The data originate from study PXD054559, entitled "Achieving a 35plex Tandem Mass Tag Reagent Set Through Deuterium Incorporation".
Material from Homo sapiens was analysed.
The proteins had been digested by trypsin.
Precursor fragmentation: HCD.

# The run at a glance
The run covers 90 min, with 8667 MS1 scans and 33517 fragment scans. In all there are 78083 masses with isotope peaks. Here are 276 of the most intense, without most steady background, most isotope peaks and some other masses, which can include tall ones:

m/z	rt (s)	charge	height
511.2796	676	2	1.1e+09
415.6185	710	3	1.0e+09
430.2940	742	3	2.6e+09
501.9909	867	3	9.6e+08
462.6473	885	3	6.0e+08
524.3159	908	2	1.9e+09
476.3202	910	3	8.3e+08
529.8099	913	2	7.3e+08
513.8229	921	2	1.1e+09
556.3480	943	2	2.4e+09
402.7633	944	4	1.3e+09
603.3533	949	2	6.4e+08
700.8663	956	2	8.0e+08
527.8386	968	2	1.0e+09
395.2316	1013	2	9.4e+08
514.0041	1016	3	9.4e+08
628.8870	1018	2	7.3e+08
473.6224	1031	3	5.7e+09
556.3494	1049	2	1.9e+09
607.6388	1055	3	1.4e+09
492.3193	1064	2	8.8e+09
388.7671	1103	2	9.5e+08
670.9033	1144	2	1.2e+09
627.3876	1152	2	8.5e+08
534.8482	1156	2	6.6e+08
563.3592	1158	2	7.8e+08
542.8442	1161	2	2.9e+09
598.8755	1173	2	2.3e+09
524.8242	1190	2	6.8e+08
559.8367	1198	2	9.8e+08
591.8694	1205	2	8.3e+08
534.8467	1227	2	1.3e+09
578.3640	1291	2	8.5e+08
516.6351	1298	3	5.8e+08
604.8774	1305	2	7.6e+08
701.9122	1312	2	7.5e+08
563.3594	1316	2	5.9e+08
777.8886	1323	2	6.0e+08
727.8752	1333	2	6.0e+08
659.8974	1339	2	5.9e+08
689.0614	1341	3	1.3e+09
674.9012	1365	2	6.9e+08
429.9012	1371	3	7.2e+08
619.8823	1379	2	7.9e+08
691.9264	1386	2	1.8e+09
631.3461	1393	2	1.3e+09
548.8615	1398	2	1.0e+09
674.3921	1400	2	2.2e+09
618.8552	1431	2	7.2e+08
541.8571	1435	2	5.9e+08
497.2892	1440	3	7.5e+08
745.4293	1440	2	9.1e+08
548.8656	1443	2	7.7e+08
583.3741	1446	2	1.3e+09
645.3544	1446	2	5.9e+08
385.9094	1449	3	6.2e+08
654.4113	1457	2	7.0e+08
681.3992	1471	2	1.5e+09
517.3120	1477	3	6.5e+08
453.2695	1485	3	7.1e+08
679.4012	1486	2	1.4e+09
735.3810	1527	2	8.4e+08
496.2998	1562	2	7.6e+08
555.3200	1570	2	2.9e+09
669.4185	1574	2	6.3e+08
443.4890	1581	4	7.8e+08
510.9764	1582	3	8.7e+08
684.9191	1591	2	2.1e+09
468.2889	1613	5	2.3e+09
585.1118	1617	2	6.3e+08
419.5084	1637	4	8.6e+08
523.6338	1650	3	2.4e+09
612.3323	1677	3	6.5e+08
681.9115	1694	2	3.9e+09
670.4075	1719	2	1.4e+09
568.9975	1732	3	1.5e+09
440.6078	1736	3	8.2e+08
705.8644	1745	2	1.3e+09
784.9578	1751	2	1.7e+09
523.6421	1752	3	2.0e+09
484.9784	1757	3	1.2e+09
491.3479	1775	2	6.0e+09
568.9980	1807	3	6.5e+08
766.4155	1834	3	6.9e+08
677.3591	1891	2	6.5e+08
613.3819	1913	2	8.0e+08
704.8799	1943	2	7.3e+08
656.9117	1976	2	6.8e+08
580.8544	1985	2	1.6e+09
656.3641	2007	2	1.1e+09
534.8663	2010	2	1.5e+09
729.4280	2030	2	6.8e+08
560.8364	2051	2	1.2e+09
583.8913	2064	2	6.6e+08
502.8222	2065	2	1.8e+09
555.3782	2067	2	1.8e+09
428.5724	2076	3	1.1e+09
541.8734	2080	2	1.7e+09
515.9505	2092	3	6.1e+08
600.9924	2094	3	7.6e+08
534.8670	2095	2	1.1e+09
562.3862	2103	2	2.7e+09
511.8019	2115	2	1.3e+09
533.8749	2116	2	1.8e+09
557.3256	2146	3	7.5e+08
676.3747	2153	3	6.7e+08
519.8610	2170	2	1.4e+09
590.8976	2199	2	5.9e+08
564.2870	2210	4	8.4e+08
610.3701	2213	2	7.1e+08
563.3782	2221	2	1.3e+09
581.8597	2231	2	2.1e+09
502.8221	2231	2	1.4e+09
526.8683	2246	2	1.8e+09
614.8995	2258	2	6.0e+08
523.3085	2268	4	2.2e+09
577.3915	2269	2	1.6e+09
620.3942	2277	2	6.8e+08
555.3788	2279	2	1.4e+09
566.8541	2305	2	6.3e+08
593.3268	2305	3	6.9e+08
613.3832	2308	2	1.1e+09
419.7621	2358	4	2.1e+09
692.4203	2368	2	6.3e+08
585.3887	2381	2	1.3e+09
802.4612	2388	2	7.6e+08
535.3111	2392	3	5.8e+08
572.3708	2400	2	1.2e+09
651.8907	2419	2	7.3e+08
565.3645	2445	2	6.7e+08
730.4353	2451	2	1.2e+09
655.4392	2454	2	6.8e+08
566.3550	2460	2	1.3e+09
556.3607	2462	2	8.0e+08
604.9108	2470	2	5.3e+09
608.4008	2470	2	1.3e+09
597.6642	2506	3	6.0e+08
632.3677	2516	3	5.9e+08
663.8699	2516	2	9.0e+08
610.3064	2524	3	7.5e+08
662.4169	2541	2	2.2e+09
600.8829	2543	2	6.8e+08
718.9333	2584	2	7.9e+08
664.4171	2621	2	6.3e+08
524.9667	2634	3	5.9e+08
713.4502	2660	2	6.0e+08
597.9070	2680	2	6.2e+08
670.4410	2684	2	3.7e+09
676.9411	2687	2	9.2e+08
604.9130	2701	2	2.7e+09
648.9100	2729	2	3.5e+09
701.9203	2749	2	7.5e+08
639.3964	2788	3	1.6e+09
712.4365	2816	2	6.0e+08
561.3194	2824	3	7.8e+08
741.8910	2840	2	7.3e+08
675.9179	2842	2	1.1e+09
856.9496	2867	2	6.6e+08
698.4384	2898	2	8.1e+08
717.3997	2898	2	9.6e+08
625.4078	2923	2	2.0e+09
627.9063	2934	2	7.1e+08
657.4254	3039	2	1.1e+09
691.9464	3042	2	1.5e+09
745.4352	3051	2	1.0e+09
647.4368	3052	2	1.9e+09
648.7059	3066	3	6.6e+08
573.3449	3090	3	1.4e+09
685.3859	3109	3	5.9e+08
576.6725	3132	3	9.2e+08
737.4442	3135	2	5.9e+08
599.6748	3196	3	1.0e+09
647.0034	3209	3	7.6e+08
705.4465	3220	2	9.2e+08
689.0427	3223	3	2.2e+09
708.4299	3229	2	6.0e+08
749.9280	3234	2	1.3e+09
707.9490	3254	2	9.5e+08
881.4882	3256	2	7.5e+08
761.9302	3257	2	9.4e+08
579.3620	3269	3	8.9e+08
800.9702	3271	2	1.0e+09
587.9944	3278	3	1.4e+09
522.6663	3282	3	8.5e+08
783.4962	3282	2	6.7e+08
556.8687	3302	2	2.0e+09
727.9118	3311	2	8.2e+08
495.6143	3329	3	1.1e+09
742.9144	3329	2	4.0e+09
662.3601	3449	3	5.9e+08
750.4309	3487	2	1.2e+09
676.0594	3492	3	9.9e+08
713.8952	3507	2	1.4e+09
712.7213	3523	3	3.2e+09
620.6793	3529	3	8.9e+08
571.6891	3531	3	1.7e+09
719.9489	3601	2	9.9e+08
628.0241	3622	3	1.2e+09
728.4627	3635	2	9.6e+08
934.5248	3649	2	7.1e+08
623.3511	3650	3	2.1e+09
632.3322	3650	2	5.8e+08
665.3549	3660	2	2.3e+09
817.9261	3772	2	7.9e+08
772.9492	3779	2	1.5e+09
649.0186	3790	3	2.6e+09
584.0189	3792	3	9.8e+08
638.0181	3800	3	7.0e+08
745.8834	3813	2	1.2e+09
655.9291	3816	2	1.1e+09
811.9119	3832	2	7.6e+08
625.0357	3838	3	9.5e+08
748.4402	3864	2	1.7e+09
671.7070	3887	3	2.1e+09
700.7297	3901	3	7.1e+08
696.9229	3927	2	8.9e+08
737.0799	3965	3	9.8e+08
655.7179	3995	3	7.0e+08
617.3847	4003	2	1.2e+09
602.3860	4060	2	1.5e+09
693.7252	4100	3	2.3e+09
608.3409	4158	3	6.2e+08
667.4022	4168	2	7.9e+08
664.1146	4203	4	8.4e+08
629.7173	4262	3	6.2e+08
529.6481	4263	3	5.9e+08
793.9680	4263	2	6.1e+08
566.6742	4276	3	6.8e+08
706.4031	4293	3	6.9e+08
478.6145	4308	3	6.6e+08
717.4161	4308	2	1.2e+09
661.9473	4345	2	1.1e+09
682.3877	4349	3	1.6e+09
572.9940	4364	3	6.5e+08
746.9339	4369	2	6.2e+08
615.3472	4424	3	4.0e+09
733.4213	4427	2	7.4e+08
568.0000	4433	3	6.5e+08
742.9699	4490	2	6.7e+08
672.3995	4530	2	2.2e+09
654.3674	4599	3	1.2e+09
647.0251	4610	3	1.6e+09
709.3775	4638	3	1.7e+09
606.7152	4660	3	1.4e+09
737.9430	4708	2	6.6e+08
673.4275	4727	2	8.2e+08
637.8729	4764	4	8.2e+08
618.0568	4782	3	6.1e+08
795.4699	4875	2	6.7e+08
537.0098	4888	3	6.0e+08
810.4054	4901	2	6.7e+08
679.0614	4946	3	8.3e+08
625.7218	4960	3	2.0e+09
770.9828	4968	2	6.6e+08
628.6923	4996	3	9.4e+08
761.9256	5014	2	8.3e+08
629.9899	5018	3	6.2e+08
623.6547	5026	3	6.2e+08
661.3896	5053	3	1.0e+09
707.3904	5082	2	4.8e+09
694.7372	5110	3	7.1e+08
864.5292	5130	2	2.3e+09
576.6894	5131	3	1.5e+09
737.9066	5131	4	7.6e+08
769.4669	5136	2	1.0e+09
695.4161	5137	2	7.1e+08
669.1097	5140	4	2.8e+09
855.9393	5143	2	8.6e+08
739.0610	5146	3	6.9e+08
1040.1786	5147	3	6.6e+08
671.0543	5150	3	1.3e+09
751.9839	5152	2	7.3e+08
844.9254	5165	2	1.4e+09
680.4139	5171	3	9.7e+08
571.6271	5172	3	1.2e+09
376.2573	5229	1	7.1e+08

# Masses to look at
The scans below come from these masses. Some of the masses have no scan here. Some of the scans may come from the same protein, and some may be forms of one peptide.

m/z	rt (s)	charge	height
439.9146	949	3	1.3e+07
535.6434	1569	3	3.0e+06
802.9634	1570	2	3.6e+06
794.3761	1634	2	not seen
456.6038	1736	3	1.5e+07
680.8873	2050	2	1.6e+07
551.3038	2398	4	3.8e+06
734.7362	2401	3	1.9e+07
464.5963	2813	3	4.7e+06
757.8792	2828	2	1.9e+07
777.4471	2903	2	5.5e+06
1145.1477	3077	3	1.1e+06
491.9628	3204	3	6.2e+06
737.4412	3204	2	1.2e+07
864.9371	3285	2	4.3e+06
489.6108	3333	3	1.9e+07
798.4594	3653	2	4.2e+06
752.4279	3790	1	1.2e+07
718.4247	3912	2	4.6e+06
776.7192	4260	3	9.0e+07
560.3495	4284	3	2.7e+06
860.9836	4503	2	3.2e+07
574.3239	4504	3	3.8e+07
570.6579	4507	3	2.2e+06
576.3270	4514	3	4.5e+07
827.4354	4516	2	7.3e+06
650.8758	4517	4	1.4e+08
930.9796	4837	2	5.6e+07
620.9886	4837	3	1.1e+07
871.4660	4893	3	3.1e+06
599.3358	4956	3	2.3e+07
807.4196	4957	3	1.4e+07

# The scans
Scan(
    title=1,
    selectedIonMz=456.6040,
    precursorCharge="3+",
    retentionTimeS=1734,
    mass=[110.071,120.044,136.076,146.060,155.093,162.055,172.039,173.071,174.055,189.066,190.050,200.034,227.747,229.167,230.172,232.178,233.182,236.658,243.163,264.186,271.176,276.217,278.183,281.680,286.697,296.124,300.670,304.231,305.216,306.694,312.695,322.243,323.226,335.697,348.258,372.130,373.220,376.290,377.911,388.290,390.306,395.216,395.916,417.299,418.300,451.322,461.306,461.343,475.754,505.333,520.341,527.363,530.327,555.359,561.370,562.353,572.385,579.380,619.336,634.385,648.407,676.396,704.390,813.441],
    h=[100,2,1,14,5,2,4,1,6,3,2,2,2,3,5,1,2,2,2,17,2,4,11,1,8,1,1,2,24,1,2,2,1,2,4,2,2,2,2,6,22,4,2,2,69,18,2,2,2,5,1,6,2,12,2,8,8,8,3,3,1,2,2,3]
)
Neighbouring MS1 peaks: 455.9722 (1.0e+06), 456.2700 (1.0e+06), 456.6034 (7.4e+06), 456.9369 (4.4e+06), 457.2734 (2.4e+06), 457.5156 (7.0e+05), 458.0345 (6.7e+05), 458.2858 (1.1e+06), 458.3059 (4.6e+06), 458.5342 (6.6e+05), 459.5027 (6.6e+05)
Identified fragments:
110.071,imm. H
418.300,b1+
305.216,intact tag
390.306,a1+
451.322,y1+
555.359,b2+
278.183,b2++
527.363,a2+
813.441,y5+
475.754,y6++
306.694,b3++
520.341,y2-H2O+
Likeliest peptide: [+304.2071]-LHGMSSK[+304.2071] [fair, 75%]
From: G patch domain-containing protein 2 (GPATCH2, Q9NW75), if the peptide is right

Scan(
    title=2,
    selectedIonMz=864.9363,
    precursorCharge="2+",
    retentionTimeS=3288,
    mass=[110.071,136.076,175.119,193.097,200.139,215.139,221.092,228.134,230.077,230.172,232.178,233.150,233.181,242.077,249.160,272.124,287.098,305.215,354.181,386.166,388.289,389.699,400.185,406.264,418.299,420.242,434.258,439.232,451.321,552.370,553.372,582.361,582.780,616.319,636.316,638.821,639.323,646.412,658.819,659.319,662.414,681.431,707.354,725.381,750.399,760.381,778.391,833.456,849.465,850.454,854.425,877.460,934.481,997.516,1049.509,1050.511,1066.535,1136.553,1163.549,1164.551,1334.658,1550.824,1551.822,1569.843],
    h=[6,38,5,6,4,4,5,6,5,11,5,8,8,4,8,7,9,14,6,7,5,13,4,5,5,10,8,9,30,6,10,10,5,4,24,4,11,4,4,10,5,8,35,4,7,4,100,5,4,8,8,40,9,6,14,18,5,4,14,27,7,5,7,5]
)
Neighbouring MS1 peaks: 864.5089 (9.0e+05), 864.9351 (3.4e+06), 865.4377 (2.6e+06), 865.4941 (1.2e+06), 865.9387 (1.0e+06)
Identified fragments:
778.391,b5+
877.460,b6+
136.076,imm. Y
707.354,b4+
636.316,b3+
305.215,intact tag
1049.509,b8+
1163.549,b9+
420.242,b1+
287.098,internal GDN
934.481,b7+
233.150,y2+
386.166,internal VGDN
272.124,internal VGD
750.399,a5+
193.097,internal GY-CO
228.134,internal NI
221.092,internal GY
230.077,internal DN
200.139,internal NI-CO
400.185,internal GDNI
215.139,y2-H2O+
849.465,a6+
760.381,b5-H2O+
Likeliest peptide: [+304.2071]-DTDAAVGDNIGYIT [firm, 99%]
From: Actin-related protein 2/3 complex subunit 2 (ARPC2, O15144)

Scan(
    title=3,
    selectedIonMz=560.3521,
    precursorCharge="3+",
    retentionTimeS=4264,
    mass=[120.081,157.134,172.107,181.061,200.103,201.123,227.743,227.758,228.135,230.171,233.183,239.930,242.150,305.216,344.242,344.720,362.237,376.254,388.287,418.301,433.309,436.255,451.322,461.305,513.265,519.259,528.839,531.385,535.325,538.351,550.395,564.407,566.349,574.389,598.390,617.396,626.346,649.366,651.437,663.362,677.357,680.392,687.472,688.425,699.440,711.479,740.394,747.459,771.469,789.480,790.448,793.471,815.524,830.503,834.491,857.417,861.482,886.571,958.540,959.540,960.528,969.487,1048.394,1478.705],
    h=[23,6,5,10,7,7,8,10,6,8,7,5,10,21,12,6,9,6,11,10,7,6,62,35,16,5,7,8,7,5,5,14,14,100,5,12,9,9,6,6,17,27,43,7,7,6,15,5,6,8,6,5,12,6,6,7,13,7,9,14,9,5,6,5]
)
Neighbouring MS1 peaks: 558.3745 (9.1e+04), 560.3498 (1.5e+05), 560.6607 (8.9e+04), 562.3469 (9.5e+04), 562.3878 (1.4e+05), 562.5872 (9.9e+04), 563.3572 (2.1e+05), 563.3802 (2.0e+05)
Identified fragments:
574.389,b3+
451.322,y1+
687.472,b4+
461.305,b2+
680.392,y3+
305.216,intact tag
566.349,y2+
242.150,internal LQ
362.237,b1+
200.103,internal QA
886.571,b6+
433.309,a2+
663.362,y3-NH3+
228.135,internal LN
793.471,y4+
172.107,internal QA-CO
Likeliest peptide: [+304.2071]-GVLLQALNDK[+304.2071] [firm, 99%]
From: Kinesin-like protein KIF1B (KIF1B, O60333)

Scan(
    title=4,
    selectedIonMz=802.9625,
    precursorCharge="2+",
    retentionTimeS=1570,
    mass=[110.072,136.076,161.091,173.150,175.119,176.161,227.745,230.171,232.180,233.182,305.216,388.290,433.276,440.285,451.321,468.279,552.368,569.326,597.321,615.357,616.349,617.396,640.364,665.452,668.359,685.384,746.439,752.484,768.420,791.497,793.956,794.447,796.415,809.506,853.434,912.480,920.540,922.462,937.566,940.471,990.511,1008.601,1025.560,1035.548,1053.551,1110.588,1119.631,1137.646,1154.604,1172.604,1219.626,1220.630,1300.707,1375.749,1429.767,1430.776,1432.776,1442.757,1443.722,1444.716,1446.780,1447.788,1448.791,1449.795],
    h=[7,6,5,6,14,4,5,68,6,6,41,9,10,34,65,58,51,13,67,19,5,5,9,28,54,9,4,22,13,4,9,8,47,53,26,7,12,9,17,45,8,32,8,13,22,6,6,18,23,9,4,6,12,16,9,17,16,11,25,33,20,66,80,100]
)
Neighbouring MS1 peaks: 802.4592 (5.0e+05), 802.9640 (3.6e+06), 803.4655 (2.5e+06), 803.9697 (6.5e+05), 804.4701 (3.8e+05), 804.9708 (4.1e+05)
Identified fragments:
597.321,b2+
451.321,y1+
468.279,b1+
668.359,b3+
809.506,y5+
552.368,y2+
796.415,b4+
940.471,b6+
305.216,intact tag
440.285,a1+
1008.601,y7+
665.452,y3+
853.434,b5+
1154.604,b8+
752.484,y4+
1053.551,b7+
1137.646,y8+
937.566,y6+
1035.548,b7-H2O+
768.420,a4+
569.326,y8++
920.540,y6-NH3+
793.956,prec-H2O++
922.462,b6-H2O+
640.364,a3+
1025.560,a7+
794.447,prec-NH3++
912.480,a6+
1119.631,y8-H2O+
136.076,imm. Y
791.497,y5-H2O+
Likeliest peptide: [+304.2071]-YEAQGSLTK[+304.2071] [firm, 99%]
From: Zinc finger transcription factor Trps1 (TRPS1, Q9UHF7)

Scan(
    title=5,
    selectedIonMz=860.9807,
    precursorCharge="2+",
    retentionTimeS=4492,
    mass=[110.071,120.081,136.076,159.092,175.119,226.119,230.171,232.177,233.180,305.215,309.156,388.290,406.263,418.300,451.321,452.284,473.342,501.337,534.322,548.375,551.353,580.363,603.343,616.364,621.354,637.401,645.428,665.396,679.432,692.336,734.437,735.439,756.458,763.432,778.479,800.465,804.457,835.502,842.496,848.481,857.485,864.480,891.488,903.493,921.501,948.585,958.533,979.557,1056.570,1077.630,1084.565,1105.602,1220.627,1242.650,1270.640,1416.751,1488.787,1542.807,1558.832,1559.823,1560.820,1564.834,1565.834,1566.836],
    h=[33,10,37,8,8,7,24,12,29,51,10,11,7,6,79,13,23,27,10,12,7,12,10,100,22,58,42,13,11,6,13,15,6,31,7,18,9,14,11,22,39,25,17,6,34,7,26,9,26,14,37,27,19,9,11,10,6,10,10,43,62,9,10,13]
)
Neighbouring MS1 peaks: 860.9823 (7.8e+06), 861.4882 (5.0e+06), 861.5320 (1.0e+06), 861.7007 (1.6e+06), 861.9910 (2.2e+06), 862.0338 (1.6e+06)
Identified fragments:
616.364,b3+
451.321,y1+
637.401,y2+
305.215,intact tag
857.485,y4+
1084.565,b7+
136.076,imm. Y
921.501,b6+
763.432,b4+
1105.602,y6+
501.337,b2+
1056.570,a7+
958.533,y5+
864.480,b5+
473.342,a2+
1220.627,y7+
800.465,y3+
735.439,a4+
1270.640,b8+
120.081,imm. F
1242.650,a8+
159.092,imm. W
903.493,b6-H2O+
Likeliest peptide: [+304.2071]-PVDFTGYWK[+304.2071] [firm, 99%]
From: Retinol-binding protein 1 (RBP1, P09455)
Looks chimeric with: [+304.2071]-FVNLGIEPPK[+304.2071], charge 2, m/z 861.53; its peaks: y2+ 548.375, b2+ 551.353, y3+ 645.428, b3+ 665.396, b4+ 778.479, b5+ 835.502, b6+ 948.585, b7+ 1077.630

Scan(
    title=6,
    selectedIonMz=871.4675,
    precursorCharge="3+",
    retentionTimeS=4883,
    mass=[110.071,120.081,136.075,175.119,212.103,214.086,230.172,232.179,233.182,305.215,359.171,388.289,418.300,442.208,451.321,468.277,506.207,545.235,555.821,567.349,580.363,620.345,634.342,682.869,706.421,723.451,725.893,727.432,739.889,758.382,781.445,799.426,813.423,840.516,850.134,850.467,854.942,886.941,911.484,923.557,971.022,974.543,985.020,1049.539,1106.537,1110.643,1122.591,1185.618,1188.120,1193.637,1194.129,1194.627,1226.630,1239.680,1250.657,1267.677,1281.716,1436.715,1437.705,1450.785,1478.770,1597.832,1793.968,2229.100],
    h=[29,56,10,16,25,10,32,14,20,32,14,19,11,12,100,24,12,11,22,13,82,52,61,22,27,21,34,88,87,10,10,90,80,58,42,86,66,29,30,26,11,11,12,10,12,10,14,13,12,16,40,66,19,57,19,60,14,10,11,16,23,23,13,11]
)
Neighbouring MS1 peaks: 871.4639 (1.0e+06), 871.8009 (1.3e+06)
Identified fragments:
451.321,y1+
727.432,y3+
739.889,b11++
850.467,prec-CH4SO+++ iso1
580.363,y2+
813.423,b12++
634.342,b9++
1267.677,b9+
840.516,y4+
1239.680,a9+
120.081,imm. F
850.134,prec-CH4SO+++
305.215,intact tag
886.941,b13++
706.421,b3-NH3+
923.557,y5-CH4SO+
212.103,internal PN
468.277,b1+
1478.770,b11+
682.869,b10++
723.451,b3+
1250.657,b9-NH3+
1450.785,a11+
359.171,internal PNF
1281.716,y8-CH4SO+
567.349,b2+
506.207,internal PNFM[+15.9949]
974.543,b7-NH3+
545.235,internal PGGGFE
136.075,imm. Y
Likeliest peptide: [+304.2071]-YVRPGGGFEPNFM[+15.9949]LFEK[+304.2071] [firm, 99%]
From: Glutathione peroxidase 1 (GPX1, P07203)

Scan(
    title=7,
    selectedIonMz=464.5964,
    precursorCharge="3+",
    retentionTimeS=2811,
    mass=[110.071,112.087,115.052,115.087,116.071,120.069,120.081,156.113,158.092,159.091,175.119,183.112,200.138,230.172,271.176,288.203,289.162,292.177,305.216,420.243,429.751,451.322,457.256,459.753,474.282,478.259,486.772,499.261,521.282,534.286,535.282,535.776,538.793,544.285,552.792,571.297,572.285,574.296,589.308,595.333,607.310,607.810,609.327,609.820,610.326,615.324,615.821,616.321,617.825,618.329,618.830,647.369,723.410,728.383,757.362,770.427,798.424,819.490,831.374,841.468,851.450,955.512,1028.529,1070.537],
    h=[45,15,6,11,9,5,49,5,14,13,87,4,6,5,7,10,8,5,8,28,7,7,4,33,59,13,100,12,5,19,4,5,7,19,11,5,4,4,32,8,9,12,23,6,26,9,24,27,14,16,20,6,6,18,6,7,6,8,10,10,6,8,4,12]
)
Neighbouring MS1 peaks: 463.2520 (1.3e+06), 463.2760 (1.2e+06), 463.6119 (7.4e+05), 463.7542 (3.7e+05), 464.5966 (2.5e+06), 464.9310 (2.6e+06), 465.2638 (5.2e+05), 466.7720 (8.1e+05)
Identified fragments:
486.772,y7++
175.119,y1+
474.282,y3+
459.753,b5++
589.308,y4+
420.243,b1+
534.286,b2+
728.383,y5-NH3+
112.087,imm. R-NH3
158.092,y1-NH3+
478.259,y7-NH3++
159.091,imm. W
499.261,internal NLRD
552.792,b6++
288.203,y2+
841.468,y6-NH3+
955.512,y7-NH3+
305.216,intact tag
429.751,y6++
271.176,y2-NH3+
647.369,b3+
571.297,y4-H2O+
457.256,y3-NH3+
572.285,y4-NH3+
Likeliest peptide: [+304.2071]-N[+0.9840]NLRDWLR [firm, 99%]
From: Large ribosomal subunit protein eL22 (RPL22, P35268) (or a close relative)

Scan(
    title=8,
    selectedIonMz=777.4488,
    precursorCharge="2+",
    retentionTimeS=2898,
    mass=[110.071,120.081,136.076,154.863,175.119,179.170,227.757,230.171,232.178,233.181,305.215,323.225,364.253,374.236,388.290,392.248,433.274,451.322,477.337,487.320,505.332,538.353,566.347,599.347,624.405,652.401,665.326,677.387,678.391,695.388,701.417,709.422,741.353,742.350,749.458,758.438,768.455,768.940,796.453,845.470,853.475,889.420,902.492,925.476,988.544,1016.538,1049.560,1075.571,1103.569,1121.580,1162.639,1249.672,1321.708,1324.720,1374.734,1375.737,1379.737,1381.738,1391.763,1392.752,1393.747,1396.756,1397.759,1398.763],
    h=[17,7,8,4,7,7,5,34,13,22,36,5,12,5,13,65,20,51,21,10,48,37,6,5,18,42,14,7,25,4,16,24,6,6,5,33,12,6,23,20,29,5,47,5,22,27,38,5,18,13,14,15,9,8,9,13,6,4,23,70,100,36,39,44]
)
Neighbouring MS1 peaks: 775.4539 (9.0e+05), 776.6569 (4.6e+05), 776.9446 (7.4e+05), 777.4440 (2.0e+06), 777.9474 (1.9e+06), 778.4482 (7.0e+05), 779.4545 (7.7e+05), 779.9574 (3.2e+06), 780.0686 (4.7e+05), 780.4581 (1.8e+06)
Identified fragments:
392.248,b1+
451.322,y1+
505.332,b2+
902.492,y6+
652.401,b3+
1049.560,y7+
538.353,y2+
305.215,intact tag
758.438,y4+
853.475,b6+
1016.538,b7+
709.422,b4+
796.453,b5+
988.544,a7+
477.337,a2+
845.470,y5+
1103.569,b8+
624.405,a3+
701.417,y3+
1162.639,y8+
768.455,a5+
364.253,a1+
487.320,b2-H2O+
136.076,imm. Y
120.081,imm. F
768.940,prec-NH3++
1075.571,a8+
Likeliest peptide: [+304.2071]-SLFGSGYSK[+304.2071] [firm, 99%]
From: Kinesin-like protein KIF1B (KIF1B, O60333)

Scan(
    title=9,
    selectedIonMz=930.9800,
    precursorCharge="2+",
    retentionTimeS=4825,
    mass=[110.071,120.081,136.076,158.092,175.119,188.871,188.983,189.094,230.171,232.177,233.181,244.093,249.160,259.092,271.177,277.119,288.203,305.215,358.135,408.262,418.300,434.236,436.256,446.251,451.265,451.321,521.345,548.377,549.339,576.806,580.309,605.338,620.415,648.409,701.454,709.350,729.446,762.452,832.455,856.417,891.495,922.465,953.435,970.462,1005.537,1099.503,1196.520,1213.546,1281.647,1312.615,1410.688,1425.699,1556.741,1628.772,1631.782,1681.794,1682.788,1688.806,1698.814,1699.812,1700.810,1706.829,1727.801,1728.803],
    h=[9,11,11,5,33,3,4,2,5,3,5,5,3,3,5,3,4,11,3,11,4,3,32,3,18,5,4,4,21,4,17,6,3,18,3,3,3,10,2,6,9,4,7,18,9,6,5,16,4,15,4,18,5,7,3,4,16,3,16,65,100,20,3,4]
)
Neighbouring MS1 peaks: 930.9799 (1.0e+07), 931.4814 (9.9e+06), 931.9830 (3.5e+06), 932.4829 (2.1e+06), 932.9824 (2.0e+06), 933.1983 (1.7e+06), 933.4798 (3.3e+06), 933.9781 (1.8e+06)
Identified fragments:
175.119,y1+
436.256,b1+
549.339,b2+
970.462,y7+
648.409,b3+
451.265,y3+
1425.699,y11+
580.309,y4+
1213.546,y9+
1312.615,y10+
120.081,imm. F
408.262,a1+
305.215,intact tag
136.076,imm. Y
762.452,b4+
1005.537,b6+
891.495,b5+
953.435,y7-NH3+
1099.503,y8+
856.417,y6+
271.177,y2-NH3+
1196.520,y9-NH3+
244.093,internal NE
158.092,y1-NH3+
521.345,a2+
1410.688,b9+
1281.647,b8+
922.465,prec-NH3++
288.203,y2+
709.350,y5+
434.236,y3-NH3+
259.092,internal EE
620.415,a3+
358.135,internal NEN
277.119,internal FE
Likeliest peptide: [+304.2071]-MLVNENFEEYLR [firm, 99%]
From: Retinol-binding protein 1 (RBP1, P09455)

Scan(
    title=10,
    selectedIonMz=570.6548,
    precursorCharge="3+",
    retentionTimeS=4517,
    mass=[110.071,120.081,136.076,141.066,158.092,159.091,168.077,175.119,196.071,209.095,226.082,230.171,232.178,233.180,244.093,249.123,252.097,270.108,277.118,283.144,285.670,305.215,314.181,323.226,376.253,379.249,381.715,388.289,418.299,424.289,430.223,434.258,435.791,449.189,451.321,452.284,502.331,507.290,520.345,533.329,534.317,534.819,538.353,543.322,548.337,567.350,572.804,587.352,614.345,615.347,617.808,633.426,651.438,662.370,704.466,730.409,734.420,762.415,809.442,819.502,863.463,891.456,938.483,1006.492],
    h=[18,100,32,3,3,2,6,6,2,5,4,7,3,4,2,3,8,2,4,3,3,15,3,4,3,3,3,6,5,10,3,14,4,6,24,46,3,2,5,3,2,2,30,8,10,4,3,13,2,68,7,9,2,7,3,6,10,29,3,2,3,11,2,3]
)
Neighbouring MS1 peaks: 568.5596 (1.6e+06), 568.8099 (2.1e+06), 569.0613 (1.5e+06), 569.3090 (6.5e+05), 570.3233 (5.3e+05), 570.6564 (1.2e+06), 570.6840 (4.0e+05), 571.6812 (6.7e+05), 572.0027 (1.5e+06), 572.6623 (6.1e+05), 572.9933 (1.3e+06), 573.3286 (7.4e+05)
Identified fragments:
120.081,imm. F
615.347,b2+
452.284,b1+
136.076,imm. Y
538.353,y2+
762.415,b3+
451.321,y1+
305.215,intact tag
587.352,a2+
891.456,b4+
424.289,a1+
734.420,a3+
633.426,y3-H2O+
520.345,y2-H2O+
277.118,internal FE
249.123,internal FE-CO
704.466,y4-H2O+
863.463,a4+
651.438,y3+
Likeliest peptide: [+304.2071]-FYFEN[-17.0265]ALSK[+304.2071] [fair, 75%]
From: Calcium/calmodulin-dependent protein kinase type II subunit delta (CAMK2D, Q13557), if the peptide is right

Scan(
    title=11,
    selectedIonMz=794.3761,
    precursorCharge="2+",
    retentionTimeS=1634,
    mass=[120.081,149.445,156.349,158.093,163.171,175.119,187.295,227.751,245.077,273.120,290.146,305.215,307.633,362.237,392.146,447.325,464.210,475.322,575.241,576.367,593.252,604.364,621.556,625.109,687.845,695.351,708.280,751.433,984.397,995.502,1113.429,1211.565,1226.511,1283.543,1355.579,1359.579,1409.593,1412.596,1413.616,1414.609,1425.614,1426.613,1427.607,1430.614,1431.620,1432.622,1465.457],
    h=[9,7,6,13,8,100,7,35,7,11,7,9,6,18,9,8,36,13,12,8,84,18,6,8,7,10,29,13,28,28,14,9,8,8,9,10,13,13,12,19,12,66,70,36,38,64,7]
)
Identified fragments:
175.119,y1+
593.252,y5+
464.210,y4+
708.280,y6+
984.397,y8+
995.502,b6+
362.237,b1+
604.364,b3+
1113.429,y9+
475.322,b2+
158.093,y1-NH3+
751.433,b4+
575.241,y5-H2O+
273.120,y2-NH3+
305.215,intact tag
392.146,internal FED
120.081,imm. F
1211.565,b8+
576.367,a3+
447.325,a2+
1226.511,y10+
245.077,internal ED
290.146,y2+
Likeliest peptide: [+304.2071]-GIEFEDESSDR [firm, 99%]
From: Soluble lamin-associated protein of 75 kDa (FAM169A, Q9Y6X4)

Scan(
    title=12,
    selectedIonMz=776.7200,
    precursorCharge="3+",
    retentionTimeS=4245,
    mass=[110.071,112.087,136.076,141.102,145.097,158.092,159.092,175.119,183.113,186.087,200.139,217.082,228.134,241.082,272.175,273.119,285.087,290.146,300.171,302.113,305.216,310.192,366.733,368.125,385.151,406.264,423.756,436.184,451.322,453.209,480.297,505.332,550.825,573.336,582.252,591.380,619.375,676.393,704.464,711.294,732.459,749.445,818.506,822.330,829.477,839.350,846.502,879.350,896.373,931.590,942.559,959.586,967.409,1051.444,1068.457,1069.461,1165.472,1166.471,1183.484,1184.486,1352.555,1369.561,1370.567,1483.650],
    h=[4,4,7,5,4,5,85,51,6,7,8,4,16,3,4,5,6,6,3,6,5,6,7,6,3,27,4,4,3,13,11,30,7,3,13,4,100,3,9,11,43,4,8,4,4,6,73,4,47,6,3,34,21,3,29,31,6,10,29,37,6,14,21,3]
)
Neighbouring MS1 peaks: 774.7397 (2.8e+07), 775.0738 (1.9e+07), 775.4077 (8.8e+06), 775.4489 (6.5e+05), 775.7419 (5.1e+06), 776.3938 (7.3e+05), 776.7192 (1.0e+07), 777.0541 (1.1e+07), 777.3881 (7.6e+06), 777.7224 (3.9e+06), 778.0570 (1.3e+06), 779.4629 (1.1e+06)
Identified fragments:
619.375,b3+
159.092,imm. W
846.502,b5+
175.119,y1+
896.373,y7+
732.459,b4+
1184.486,y10+ iso1
959.586,b6+
1069.461,y9+ iso1
505.332,b2+
1183.484,y10+
1068.457,y9+
406.264,b1+
1370.567,y11+ iso1
967.409,y8+
228.134,internal NL
1369.561,y11+
453.209,y3+
582.252,y4+
711.294,y5+
1166.471,y10-NH3+
704.464,a4+
818.506,a5+
200.139,internal NL-CO
136.076,imm. Y
186.087,internal GQ
839.350,y6+
1352.555,y11-NH3+
1165.472,y10-H2O+
290.146,y2+
931.590,a6+
302.113,internal WD
273.119,y2-NH3+
158.092,y1-NH3+
305.216,intact tag
829.477,b5-NH3+
822.330,y6-NH3+
879.350,y7-NH3+
217.082,internal DT
591.380,a3+
112.087,imm. R-NH3
272.175,internal LW-CO
436.184,y3-NH3+
942.559,b6-NH3+
1051.444,y9-NH3+
300.171,internal LW
Likeliest peptide: [+304.2071]-TVNLNLWDTAGQEEYDR [firm, 99%]
From: Rho-related GTP-binding protein RhoG (RHOG, P84095)

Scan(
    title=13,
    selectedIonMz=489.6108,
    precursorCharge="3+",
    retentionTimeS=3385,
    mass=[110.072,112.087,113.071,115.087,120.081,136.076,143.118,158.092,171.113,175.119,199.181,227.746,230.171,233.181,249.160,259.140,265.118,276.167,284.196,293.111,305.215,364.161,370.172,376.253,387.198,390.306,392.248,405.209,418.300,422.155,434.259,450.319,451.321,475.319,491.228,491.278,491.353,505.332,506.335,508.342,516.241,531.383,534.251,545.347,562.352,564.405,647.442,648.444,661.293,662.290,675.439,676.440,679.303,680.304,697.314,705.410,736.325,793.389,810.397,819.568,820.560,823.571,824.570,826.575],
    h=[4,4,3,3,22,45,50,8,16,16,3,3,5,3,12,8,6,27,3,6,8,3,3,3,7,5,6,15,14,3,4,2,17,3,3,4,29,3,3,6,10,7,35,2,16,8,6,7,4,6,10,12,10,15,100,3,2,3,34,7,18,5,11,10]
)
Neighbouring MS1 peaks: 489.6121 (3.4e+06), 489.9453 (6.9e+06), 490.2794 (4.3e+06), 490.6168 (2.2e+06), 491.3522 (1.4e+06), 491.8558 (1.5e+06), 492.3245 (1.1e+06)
Identified fragments: nothing assigned
Likeliest peptide: unknown

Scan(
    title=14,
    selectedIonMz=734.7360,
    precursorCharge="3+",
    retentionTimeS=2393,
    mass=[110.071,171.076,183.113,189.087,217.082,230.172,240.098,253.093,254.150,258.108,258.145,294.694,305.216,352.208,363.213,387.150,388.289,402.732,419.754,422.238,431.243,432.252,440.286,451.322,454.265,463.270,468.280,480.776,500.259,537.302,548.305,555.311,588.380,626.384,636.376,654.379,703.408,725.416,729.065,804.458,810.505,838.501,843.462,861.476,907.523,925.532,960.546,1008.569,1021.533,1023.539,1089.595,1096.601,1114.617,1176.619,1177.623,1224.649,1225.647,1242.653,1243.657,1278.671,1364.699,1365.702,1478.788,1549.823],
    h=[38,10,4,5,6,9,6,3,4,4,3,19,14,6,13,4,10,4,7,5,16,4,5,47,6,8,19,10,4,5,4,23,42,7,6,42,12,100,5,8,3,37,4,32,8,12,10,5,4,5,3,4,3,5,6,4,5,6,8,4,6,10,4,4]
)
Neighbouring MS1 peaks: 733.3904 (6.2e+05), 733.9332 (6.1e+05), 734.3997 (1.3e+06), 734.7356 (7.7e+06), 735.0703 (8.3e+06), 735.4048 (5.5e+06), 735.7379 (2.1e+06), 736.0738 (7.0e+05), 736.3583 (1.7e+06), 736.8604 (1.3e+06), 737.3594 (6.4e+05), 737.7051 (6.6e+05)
Identified fragments:
725.416,b4+
451.322,y1+
654.379,b3+
588.380,y2+
110.071,imm. H
838.501,b5+
861.476,y5+
555.311,b2+
468.280,b1+
294.694,y2++
431.243,y5++
305.216,intact tag
925.532,b6+
703.408,y3+
480.776,y6++
960.546,y6+
171.076,internal ST-H2O
804.458,y4+
907.523,b6-H2O+
1243.657,b9+ iso1
626.384,a3+
352.208,y3++
217.082,internal SE
1364.699,y10+
1177.623,y8+ iso1
636.376,b3-H2O+
1242.653,b9+
440.286,a1+
1008.569,b7-H2O+
1176.619,y8+
189.087,internal ST
729.065,prec-NH3+++
422.238,y5-H2O++
1225.647,b9-H2O+ iso1
537.302,b2-H2O+
402.732,y4++
843.462,y5-H2O+
1224.649,b9-H2O+
810.505,a5+
1089.595,y7+
253.093,internal DH
258.145,internal SVA
Likeliest peptide: [+304.2071]-YSVAISTSEVGTDHK[+304.2071] [firm, 99%]
From: Protein TASOR (TASOR, Q9UK61)

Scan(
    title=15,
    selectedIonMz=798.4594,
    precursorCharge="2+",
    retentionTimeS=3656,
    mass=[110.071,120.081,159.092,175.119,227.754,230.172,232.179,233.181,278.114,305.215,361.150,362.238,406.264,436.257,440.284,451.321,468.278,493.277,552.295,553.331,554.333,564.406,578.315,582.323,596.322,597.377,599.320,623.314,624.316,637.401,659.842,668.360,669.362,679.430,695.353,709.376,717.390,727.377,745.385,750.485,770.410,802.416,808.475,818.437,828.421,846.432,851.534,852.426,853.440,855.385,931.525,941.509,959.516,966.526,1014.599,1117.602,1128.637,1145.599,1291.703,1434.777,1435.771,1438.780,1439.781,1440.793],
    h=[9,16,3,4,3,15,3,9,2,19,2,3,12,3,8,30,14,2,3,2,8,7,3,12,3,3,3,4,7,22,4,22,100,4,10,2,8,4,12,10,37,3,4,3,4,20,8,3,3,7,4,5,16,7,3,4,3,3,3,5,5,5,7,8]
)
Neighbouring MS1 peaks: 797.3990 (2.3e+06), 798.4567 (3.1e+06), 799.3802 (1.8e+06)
Identified fragments:
451.321,y1+
637.401,y2+
846.432,b4+
305.215,intact tag
959.516,b5+
468.278,b1+
582.323,b2+
745.385,b3+
750.485,y3+
851.534,y4+
717.390,a3+
440.284,a1+
554.333,a2+
941.509,b5-H2O+
828.421,b4-H2O+
727.377,b3-H2O+
1117.602,a6+
931.525,a5+
818.437,a4+
1145.599,b6+
1128.637,y6+
1014.599,y5+
159.092,imm. W
Likeliest peptide: [+304.2071]-YNYTLWK[+304.2071] [firm, 99%]
From: Protein TASOR (TASOR, Q9UK61)

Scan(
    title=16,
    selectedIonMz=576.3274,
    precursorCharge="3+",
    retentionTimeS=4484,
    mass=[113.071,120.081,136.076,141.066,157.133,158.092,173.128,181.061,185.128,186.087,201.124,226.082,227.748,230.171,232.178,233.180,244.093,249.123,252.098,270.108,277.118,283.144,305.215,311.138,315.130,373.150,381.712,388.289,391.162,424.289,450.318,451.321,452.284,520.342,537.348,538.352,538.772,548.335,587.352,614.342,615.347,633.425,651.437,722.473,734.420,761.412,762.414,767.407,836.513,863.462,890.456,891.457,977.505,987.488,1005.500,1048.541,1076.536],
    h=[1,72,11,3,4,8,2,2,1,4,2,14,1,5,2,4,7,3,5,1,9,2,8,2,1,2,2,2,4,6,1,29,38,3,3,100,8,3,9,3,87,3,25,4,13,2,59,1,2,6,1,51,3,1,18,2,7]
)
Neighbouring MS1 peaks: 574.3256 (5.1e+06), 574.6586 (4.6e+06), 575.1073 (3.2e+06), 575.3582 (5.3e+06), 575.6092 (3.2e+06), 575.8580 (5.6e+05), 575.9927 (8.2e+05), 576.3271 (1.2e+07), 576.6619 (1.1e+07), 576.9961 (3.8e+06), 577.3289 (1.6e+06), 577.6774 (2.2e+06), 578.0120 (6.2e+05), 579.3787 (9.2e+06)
Identified fragments:
538.352,y2+
615.347,b2+
120.081,imm. F
762.414,b3+
891.457,b4+
452.284,b1+
451.321,y1+
651.437,y3+
1005.500,b5+
226.082,internal EN-H2O
734.420,a3+
136.076,imm. Y
587.352,a2+
277.118,internal FE
158.092,internal NA-CO
305.215,intact tag
1076.536,b6+
244.093,internal EN
424.289,a1+
863.462,a4+
157.133,internal AL-CO
186.087,internal NA
722.473,y4+
391.162,internal FEN
977.505,a5+
520.342,y2-H2O+
633.425,y3-H2O+
249.123,internal FE-CO
283.144,internal YF-CO
201.124,internal LS
311.138,internal YF
1048.541,a6+
373.150,internal FEN-H2O
173.128,internal LS-CO
836.513,y5+
315.130,internal ENA
987.488,b5-H2O+
185.128,internal AL
Likeliest peptide: [+304.2071]-FYFENALSK[+304.2071] [firm, 99%]
From: Calcium/calmodulin-dependent protein kinase type II subunit delta (CAMK2D, Q13557)

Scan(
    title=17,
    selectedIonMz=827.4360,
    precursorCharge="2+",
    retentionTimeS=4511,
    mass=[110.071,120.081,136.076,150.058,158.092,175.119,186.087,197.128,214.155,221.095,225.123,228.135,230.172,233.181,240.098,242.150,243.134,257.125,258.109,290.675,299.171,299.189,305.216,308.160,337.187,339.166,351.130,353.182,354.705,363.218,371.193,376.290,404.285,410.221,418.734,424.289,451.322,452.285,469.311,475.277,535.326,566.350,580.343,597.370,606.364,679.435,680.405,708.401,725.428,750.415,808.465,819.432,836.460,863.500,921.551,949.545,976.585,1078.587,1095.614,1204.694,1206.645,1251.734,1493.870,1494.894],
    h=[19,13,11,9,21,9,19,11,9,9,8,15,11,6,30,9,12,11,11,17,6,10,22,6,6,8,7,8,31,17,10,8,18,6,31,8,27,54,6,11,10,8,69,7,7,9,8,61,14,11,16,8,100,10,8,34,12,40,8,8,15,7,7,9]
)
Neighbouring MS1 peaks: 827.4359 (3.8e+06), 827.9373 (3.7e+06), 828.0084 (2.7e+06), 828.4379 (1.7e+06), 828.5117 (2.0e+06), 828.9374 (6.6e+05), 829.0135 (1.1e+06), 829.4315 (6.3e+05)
Identified fragments:
836.460,b4+
580.343,b2+
708.401,b3+
452.285,b1+
1078.587,b6+
949.545,b5+
240.098,internal EQ-H2O
305.216,intact tag
158.092,internal NA-CO
186.087,internal NA
808.465,a4+
1206.645,b7+
228.135,internal LN
120.081,imm. F
243.134,internal LE
258.109,internal EQ
257.125,internal QQ
371.193,internal QLE
221.095,y2+
214.155,internal QL-CO
242.150,internal QL
150.058,y1+
680.405,a3+
921.551,a5+
819.432,b4-NH3+
353.182,internal QLE-H2O
225.123,internal LE-H2O
424.289,a1+
299.171,internal LNA
Likeliest peptide: [+304.2071]-FQQQLEQLNAM [firm, 99%]
From: Ubiquilin-2 (UBQLN2, Q9UHD9)

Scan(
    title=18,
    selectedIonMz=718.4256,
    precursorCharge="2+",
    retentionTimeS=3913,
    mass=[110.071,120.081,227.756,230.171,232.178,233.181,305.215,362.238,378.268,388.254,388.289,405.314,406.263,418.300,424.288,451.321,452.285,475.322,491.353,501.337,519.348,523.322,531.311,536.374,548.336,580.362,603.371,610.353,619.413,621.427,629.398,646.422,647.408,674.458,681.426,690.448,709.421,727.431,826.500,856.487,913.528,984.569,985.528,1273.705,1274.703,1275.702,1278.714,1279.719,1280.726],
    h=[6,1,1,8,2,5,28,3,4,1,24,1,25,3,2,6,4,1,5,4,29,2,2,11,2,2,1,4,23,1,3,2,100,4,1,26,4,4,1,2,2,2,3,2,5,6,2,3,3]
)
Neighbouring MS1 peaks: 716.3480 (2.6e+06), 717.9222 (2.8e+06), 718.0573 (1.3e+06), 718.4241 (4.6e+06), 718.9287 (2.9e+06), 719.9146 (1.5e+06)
Identified fragments:
305.215,intact tag
451.321,y1+
727.431,y3+
610.353,b3+
452.285,b1+
709.421,b4+
985.528,b6+
523.322,b2+
580.362,y2+
856.487,b5+
913.528,y5+
424.288,a1+
984.569,y6+
120.081,imm. F
826.500,y4+
681.426,a4+
Likeliest peptide: [+304.2071]-FASVFEK[+304.2071] [good, 90%]
From: Actin-related protein 2/3 complex subunit 2 (ARPC2, O15144)

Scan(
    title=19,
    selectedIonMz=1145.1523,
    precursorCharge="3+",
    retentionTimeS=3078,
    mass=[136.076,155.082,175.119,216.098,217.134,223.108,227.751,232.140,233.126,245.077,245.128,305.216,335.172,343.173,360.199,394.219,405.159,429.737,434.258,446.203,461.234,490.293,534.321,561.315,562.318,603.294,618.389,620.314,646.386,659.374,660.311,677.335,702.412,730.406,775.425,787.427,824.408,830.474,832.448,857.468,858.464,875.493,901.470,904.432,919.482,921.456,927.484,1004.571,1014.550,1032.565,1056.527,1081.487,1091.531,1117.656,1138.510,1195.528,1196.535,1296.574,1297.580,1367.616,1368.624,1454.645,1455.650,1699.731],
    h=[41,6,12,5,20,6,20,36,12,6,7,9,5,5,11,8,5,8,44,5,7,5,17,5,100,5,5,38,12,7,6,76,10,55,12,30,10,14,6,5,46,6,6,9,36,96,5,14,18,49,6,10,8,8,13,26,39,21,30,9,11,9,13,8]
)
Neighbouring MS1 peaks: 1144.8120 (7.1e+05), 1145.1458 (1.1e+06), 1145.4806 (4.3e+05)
Identified fragments: nothing assigned
Likeliest peptide: no confident match

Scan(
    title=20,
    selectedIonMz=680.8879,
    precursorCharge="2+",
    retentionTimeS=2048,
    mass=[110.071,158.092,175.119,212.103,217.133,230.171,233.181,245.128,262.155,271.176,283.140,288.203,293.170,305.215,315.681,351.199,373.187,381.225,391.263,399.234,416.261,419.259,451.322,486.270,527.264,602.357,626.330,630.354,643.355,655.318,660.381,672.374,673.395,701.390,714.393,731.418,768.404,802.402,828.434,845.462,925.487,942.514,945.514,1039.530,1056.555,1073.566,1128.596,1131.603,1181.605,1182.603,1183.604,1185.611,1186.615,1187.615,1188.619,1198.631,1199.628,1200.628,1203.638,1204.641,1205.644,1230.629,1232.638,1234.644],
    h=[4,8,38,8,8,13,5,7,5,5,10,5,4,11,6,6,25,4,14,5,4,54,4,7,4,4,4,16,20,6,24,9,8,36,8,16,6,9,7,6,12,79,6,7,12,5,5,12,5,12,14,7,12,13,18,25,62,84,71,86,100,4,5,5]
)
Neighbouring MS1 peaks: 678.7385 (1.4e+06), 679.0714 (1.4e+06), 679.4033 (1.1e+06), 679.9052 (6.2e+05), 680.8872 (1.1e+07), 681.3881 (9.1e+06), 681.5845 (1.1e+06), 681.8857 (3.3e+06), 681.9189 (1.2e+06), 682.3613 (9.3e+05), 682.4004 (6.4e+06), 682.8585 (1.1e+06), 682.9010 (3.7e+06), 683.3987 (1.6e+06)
Identified fragments:
942.514,y8+
419.259,b1+
175.119,y1+
701.390,b4+
373.187,internal PFQ
660.381,y5+
643.355,y5-NH3+
731.418,y6+
630.354,b3+
391.263,a1+
925.487,y8-NH3+
305.215,intact tag
283.140,internal PNA
672.374,prec-NH3++
158.092,y1-NH3+
673.395,a4+
714.393,y6-NH3+
486.270,internal PFQI
828.434,y7-NH3+
655.318,internal PNAPFQ
845.462,y7+
945.514,b6+
1073.566,b7+
288.203,y2+
271.176,y2-NH3+
399.234,y3-NH3+
416.261,y3+
527.264,internal PNAPF
602.357,a3+
Likeliest peptide: [+304.2071]-NPNAPFQIR [firm, 99%]
From: STAGA complex 65 subunit gamma (SUPT7L, O94864)

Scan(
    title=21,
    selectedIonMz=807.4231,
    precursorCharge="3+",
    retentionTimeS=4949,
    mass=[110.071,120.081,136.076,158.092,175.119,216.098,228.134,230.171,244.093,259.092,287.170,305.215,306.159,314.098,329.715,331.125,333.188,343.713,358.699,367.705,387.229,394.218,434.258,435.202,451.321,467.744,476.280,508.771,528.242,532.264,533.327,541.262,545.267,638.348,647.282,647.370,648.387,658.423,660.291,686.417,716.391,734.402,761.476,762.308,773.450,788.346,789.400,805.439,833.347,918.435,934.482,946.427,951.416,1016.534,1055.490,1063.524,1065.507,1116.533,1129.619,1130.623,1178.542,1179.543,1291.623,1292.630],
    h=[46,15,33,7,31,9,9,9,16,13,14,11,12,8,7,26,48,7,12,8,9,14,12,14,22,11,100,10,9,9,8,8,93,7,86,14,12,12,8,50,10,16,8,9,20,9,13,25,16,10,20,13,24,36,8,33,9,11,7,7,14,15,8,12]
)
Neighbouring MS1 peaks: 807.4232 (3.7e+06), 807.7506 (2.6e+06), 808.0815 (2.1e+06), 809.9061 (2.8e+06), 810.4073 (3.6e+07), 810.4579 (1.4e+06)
Identified fragments:
476.280,b2+
545.267,y5+
686.417,b4+
333.188,y3+
1016.534,b7+
136.076,imm. Y
175.119,y1+
331.125,internal SQD
951.416,y8+
773.450,b5+
244.093,internal QD
1179.543,y10+ iso1
1178.542,y10+
658.423,a4+
1292.630,y11+ iso1
305.215,intact tag
216.098,y4-NH3++
788.346,y7+
228.134,internal LN
528.242,y5-NH3+
660.291,y6+
541.262,internal PLSQD
1291.623,y11+
1130.623,b8+ iso1
1129.619,b8+
158.092,y1-NH3+
Likeliest peptide: [+304.2071]-GNPLSQDILNLYQDPDGTR [good, 90%]
From: CCR4-NOT transcription complex subunit 6-like (CNOT6L, Q96LI5)

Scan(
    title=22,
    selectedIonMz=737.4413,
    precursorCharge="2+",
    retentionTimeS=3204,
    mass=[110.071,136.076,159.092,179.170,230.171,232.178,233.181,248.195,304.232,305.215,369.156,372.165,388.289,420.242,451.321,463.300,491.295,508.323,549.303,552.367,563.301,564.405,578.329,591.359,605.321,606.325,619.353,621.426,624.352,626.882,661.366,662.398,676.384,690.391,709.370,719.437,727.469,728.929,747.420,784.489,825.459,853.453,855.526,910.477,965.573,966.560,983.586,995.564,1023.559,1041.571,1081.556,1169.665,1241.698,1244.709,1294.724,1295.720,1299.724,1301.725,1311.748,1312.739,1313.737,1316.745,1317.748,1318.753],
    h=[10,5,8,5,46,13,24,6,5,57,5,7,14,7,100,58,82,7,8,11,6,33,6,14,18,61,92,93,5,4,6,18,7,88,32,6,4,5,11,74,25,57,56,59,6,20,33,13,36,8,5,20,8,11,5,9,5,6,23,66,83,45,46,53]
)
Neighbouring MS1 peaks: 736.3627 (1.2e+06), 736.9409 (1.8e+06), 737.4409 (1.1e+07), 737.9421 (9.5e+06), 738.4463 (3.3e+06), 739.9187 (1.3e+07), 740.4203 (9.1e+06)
Identified fragments:
451.321,y1+
621.426,y3+
619.353,b2+
690.391,b3+
491.295,b1+
784.489,y4+
910.477,b5+
463.300,a1+
305.215,intact tag
853.453,b4+
855.526,y5+
1023.559,b6+
983.586,y6+
564.405,y2+
825.459,a4+
966.560,y6-NH3+
662.398,a3+
591.359,a2+
995.564,a6+
159.092,imm. W
136.076,imm. Y
728.929,prec-NH3++
Likeliest peptide: [+304.2071]-WQAYGLK[+304.2071] [firm, 99%]
From: Nucleic acid dioxygenase ALKBH1 (ALKBH1, Q13686)

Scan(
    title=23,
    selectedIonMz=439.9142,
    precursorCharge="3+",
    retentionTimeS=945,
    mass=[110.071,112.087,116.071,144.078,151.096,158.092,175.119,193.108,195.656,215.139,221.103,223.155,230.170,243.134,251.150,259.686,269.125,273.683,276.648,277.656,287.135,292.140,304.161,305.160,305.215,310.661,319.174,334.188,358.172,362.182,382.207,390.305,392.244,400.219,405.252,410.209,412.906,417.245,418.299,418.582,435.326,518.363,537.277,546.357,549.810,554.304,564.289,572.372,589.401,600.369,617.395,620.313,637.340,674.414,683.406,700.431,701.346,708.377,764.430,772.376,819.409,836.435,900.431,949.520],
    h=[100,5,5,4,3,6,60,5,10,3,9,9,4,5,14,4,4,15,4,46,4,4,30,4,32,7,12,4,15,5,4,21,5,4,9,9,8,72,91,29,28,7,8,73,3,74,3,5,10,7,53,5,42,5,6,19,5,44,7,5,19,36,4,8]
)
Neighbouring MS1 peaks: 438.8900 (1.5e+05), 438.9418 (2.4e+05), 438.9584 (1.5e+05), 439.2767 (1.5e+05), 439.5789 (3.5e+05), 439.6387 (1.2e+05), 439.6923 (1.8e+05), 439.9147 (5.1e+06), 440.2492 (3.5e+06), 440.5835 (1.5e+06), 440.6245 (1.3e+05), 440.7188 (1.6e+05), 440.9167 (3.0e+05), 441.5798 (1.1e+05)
Identified fragments:
110.071,imm. H
418.299,b1+
554.304,y4+
546.357,b2+
417.245,y3+
175.119,y1+
617.395,b3+
277.656,y4++
708.377,y6-CH4SO+
637.340,y5-CH4SO+
836.435,y7-CH4SO+
305.215,intact tag
304.161,y2+
418.582,prec-CH4SO+++
390.305,a1+
700.431,b4-CH4SO+
251.150,internal HL
589.401,a3+
223.155,internal HL-CO
537.277,y4-NH3+
518.363,a2+
600.369,b3-NH3+
764.430,b4+
158.092,y1-NH3+
112.087,imm. R-NH3
772.376,y6+
701.346,y5+
243.134,internal LE
287.135,y2-NH3+
400.219,y3-NH3+
900.431,y7+
215.139,internal LE-CO
Likeliest peptide: [+304.2071]-LQAM[+15.9949]HLER [firm, 99%]
From: RNA cytosine C(5)-methyltransferase NSUN2 (NSUN2, Q08J23)

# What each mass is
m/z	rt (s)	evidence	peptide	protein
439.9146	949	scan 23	[+304.2071]-LQAM[+15.9949]HLER	NSUN2
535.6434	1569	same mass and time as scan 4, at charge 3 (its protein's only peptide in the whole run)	[+304.2071]-YEAQGSLTK[+304.2071]	TRPS1 (rests on one peptide)
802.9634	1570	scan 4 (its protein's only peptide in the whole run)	[+304.2071]-YEAQGSLTK[+304.2071]	TRPS1 (rests on one peptide)
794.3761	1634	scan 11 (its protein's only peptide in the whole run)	[+304.2071]-GIEFEDESSDR	FAM169A (rests on one peptide)
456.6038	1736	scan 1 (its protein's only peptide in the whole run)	[+304.2071]-LHGMSSK[+304.2071] (uncertain)	GPATCH2, if the peptide is right (rests on one peptide)
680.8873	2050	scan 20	[+304.2071]-NPNAPFQIR	SUPT7L
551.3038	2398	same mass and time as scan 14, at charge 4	[+304.2071]-YSVAISTSEVGTDHK[+304.2071]	TASOR
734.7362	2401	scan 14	[+304.2071]-YSVAISTSEVGTDHK[+304.2071]	TASOR
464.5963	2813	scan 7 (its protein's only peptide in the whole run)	[+304.2071]-N[+0.9840]NLRDWLR	RPL22 (or a close relative) (rests on one peptide)
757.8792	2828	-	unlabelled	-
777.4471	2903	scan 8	[+304.2071]-SLFGSGYSK[+304.2071]	KIF1B
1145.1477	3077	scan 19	unlabelled	-
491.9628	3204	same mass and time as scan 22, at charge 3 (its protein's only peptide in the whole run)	[+304.2071]-WQAYGLK[+304.2071]	ALKBH1 (rests on one peptide)
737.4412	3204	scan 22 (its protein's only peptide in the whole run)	[+304.2071]-WQAYGLK[+304.2071]	ALKBH1 (rests on one peptide)
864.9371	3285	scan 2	[+304.2071]-DTDAAVGDNIGYIT	ARPC2
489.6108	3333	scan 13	unlabelled	-
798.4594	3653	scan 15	[+304.2071]-YNYTLWK[+304.2071]	TASOR
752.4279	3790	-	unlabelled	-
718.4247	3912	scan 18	[+304.2071]-FASVFEK[+304.2071]	ARPC2
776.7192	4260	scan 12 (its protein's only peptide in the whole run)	[+304.2071]-TVNLNLWDTAGQEEYDR	RHOG (rests on one peptide)
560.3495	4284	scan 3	[+304.2071]-GVLLQALNDK[+304.2071]	KIF1B
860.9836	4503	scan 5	[+304.2071]-PVDFTGYWK[+304.2071]	RBP1
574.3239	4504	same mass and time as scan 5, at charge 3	[+304.2071]-PVDFTGYWK[+304.2071]	RBP1
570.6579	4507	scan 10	[+304.2071]-FYFEN[-17.0265]ALSK[+304.2071] (uncertain)	CAMK2D, if the peptide is right
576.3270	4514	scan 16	[+304.2071]-FYFENALSK[+304.2071]	CAMK2D
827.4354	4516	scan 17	[+304.2071]-FQQQLEQLNAM	UBQLN2
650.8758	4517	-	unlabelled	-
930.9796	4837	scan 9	[+304.2071]-MLVNENFEEYLR	RBP1
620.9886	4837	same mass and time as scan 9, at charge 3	[+304.2071]-MLVNENFEEYLR	RBP1
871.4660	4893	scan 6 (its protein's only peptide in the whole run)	[+304.2071]-YVRPGGGFEPNFM[+15.9949]LFEK[+304.2071]	GPX1 (rests on one peptide)
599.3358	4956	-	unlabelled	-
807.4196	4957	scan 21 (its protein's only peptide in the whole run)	[+304.2071]-GNPLSQDILNLYQDPDGTR	CNOT6L (rests on one peptide)

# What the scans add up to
- Scans 2 and 18: 2 peptides of Actin-related protein 2/3 complex subunit 2 (ARPC2, O15144). These scans cover residues 121-127 and 211-224 of its 300 residues.
- Scans 3 and 8: 2 peptides of Kinesin-like protein KIF1B (KIF1B, O60333). These scans cover residues 1423-1431 and 1776-1785 of its 1816 residues.
- Scans 5 and 9: 2 peptides of Retinol-binding protein 1 (RBP1, P09455). These scans cover residues 2-22 of its 135 residues.
- Scans 14 and 15: 2 peptides of Protein TASOR (TASOR, Q9UK61). These scans cover residues 354-360 and 854-868 of its 1670 residues.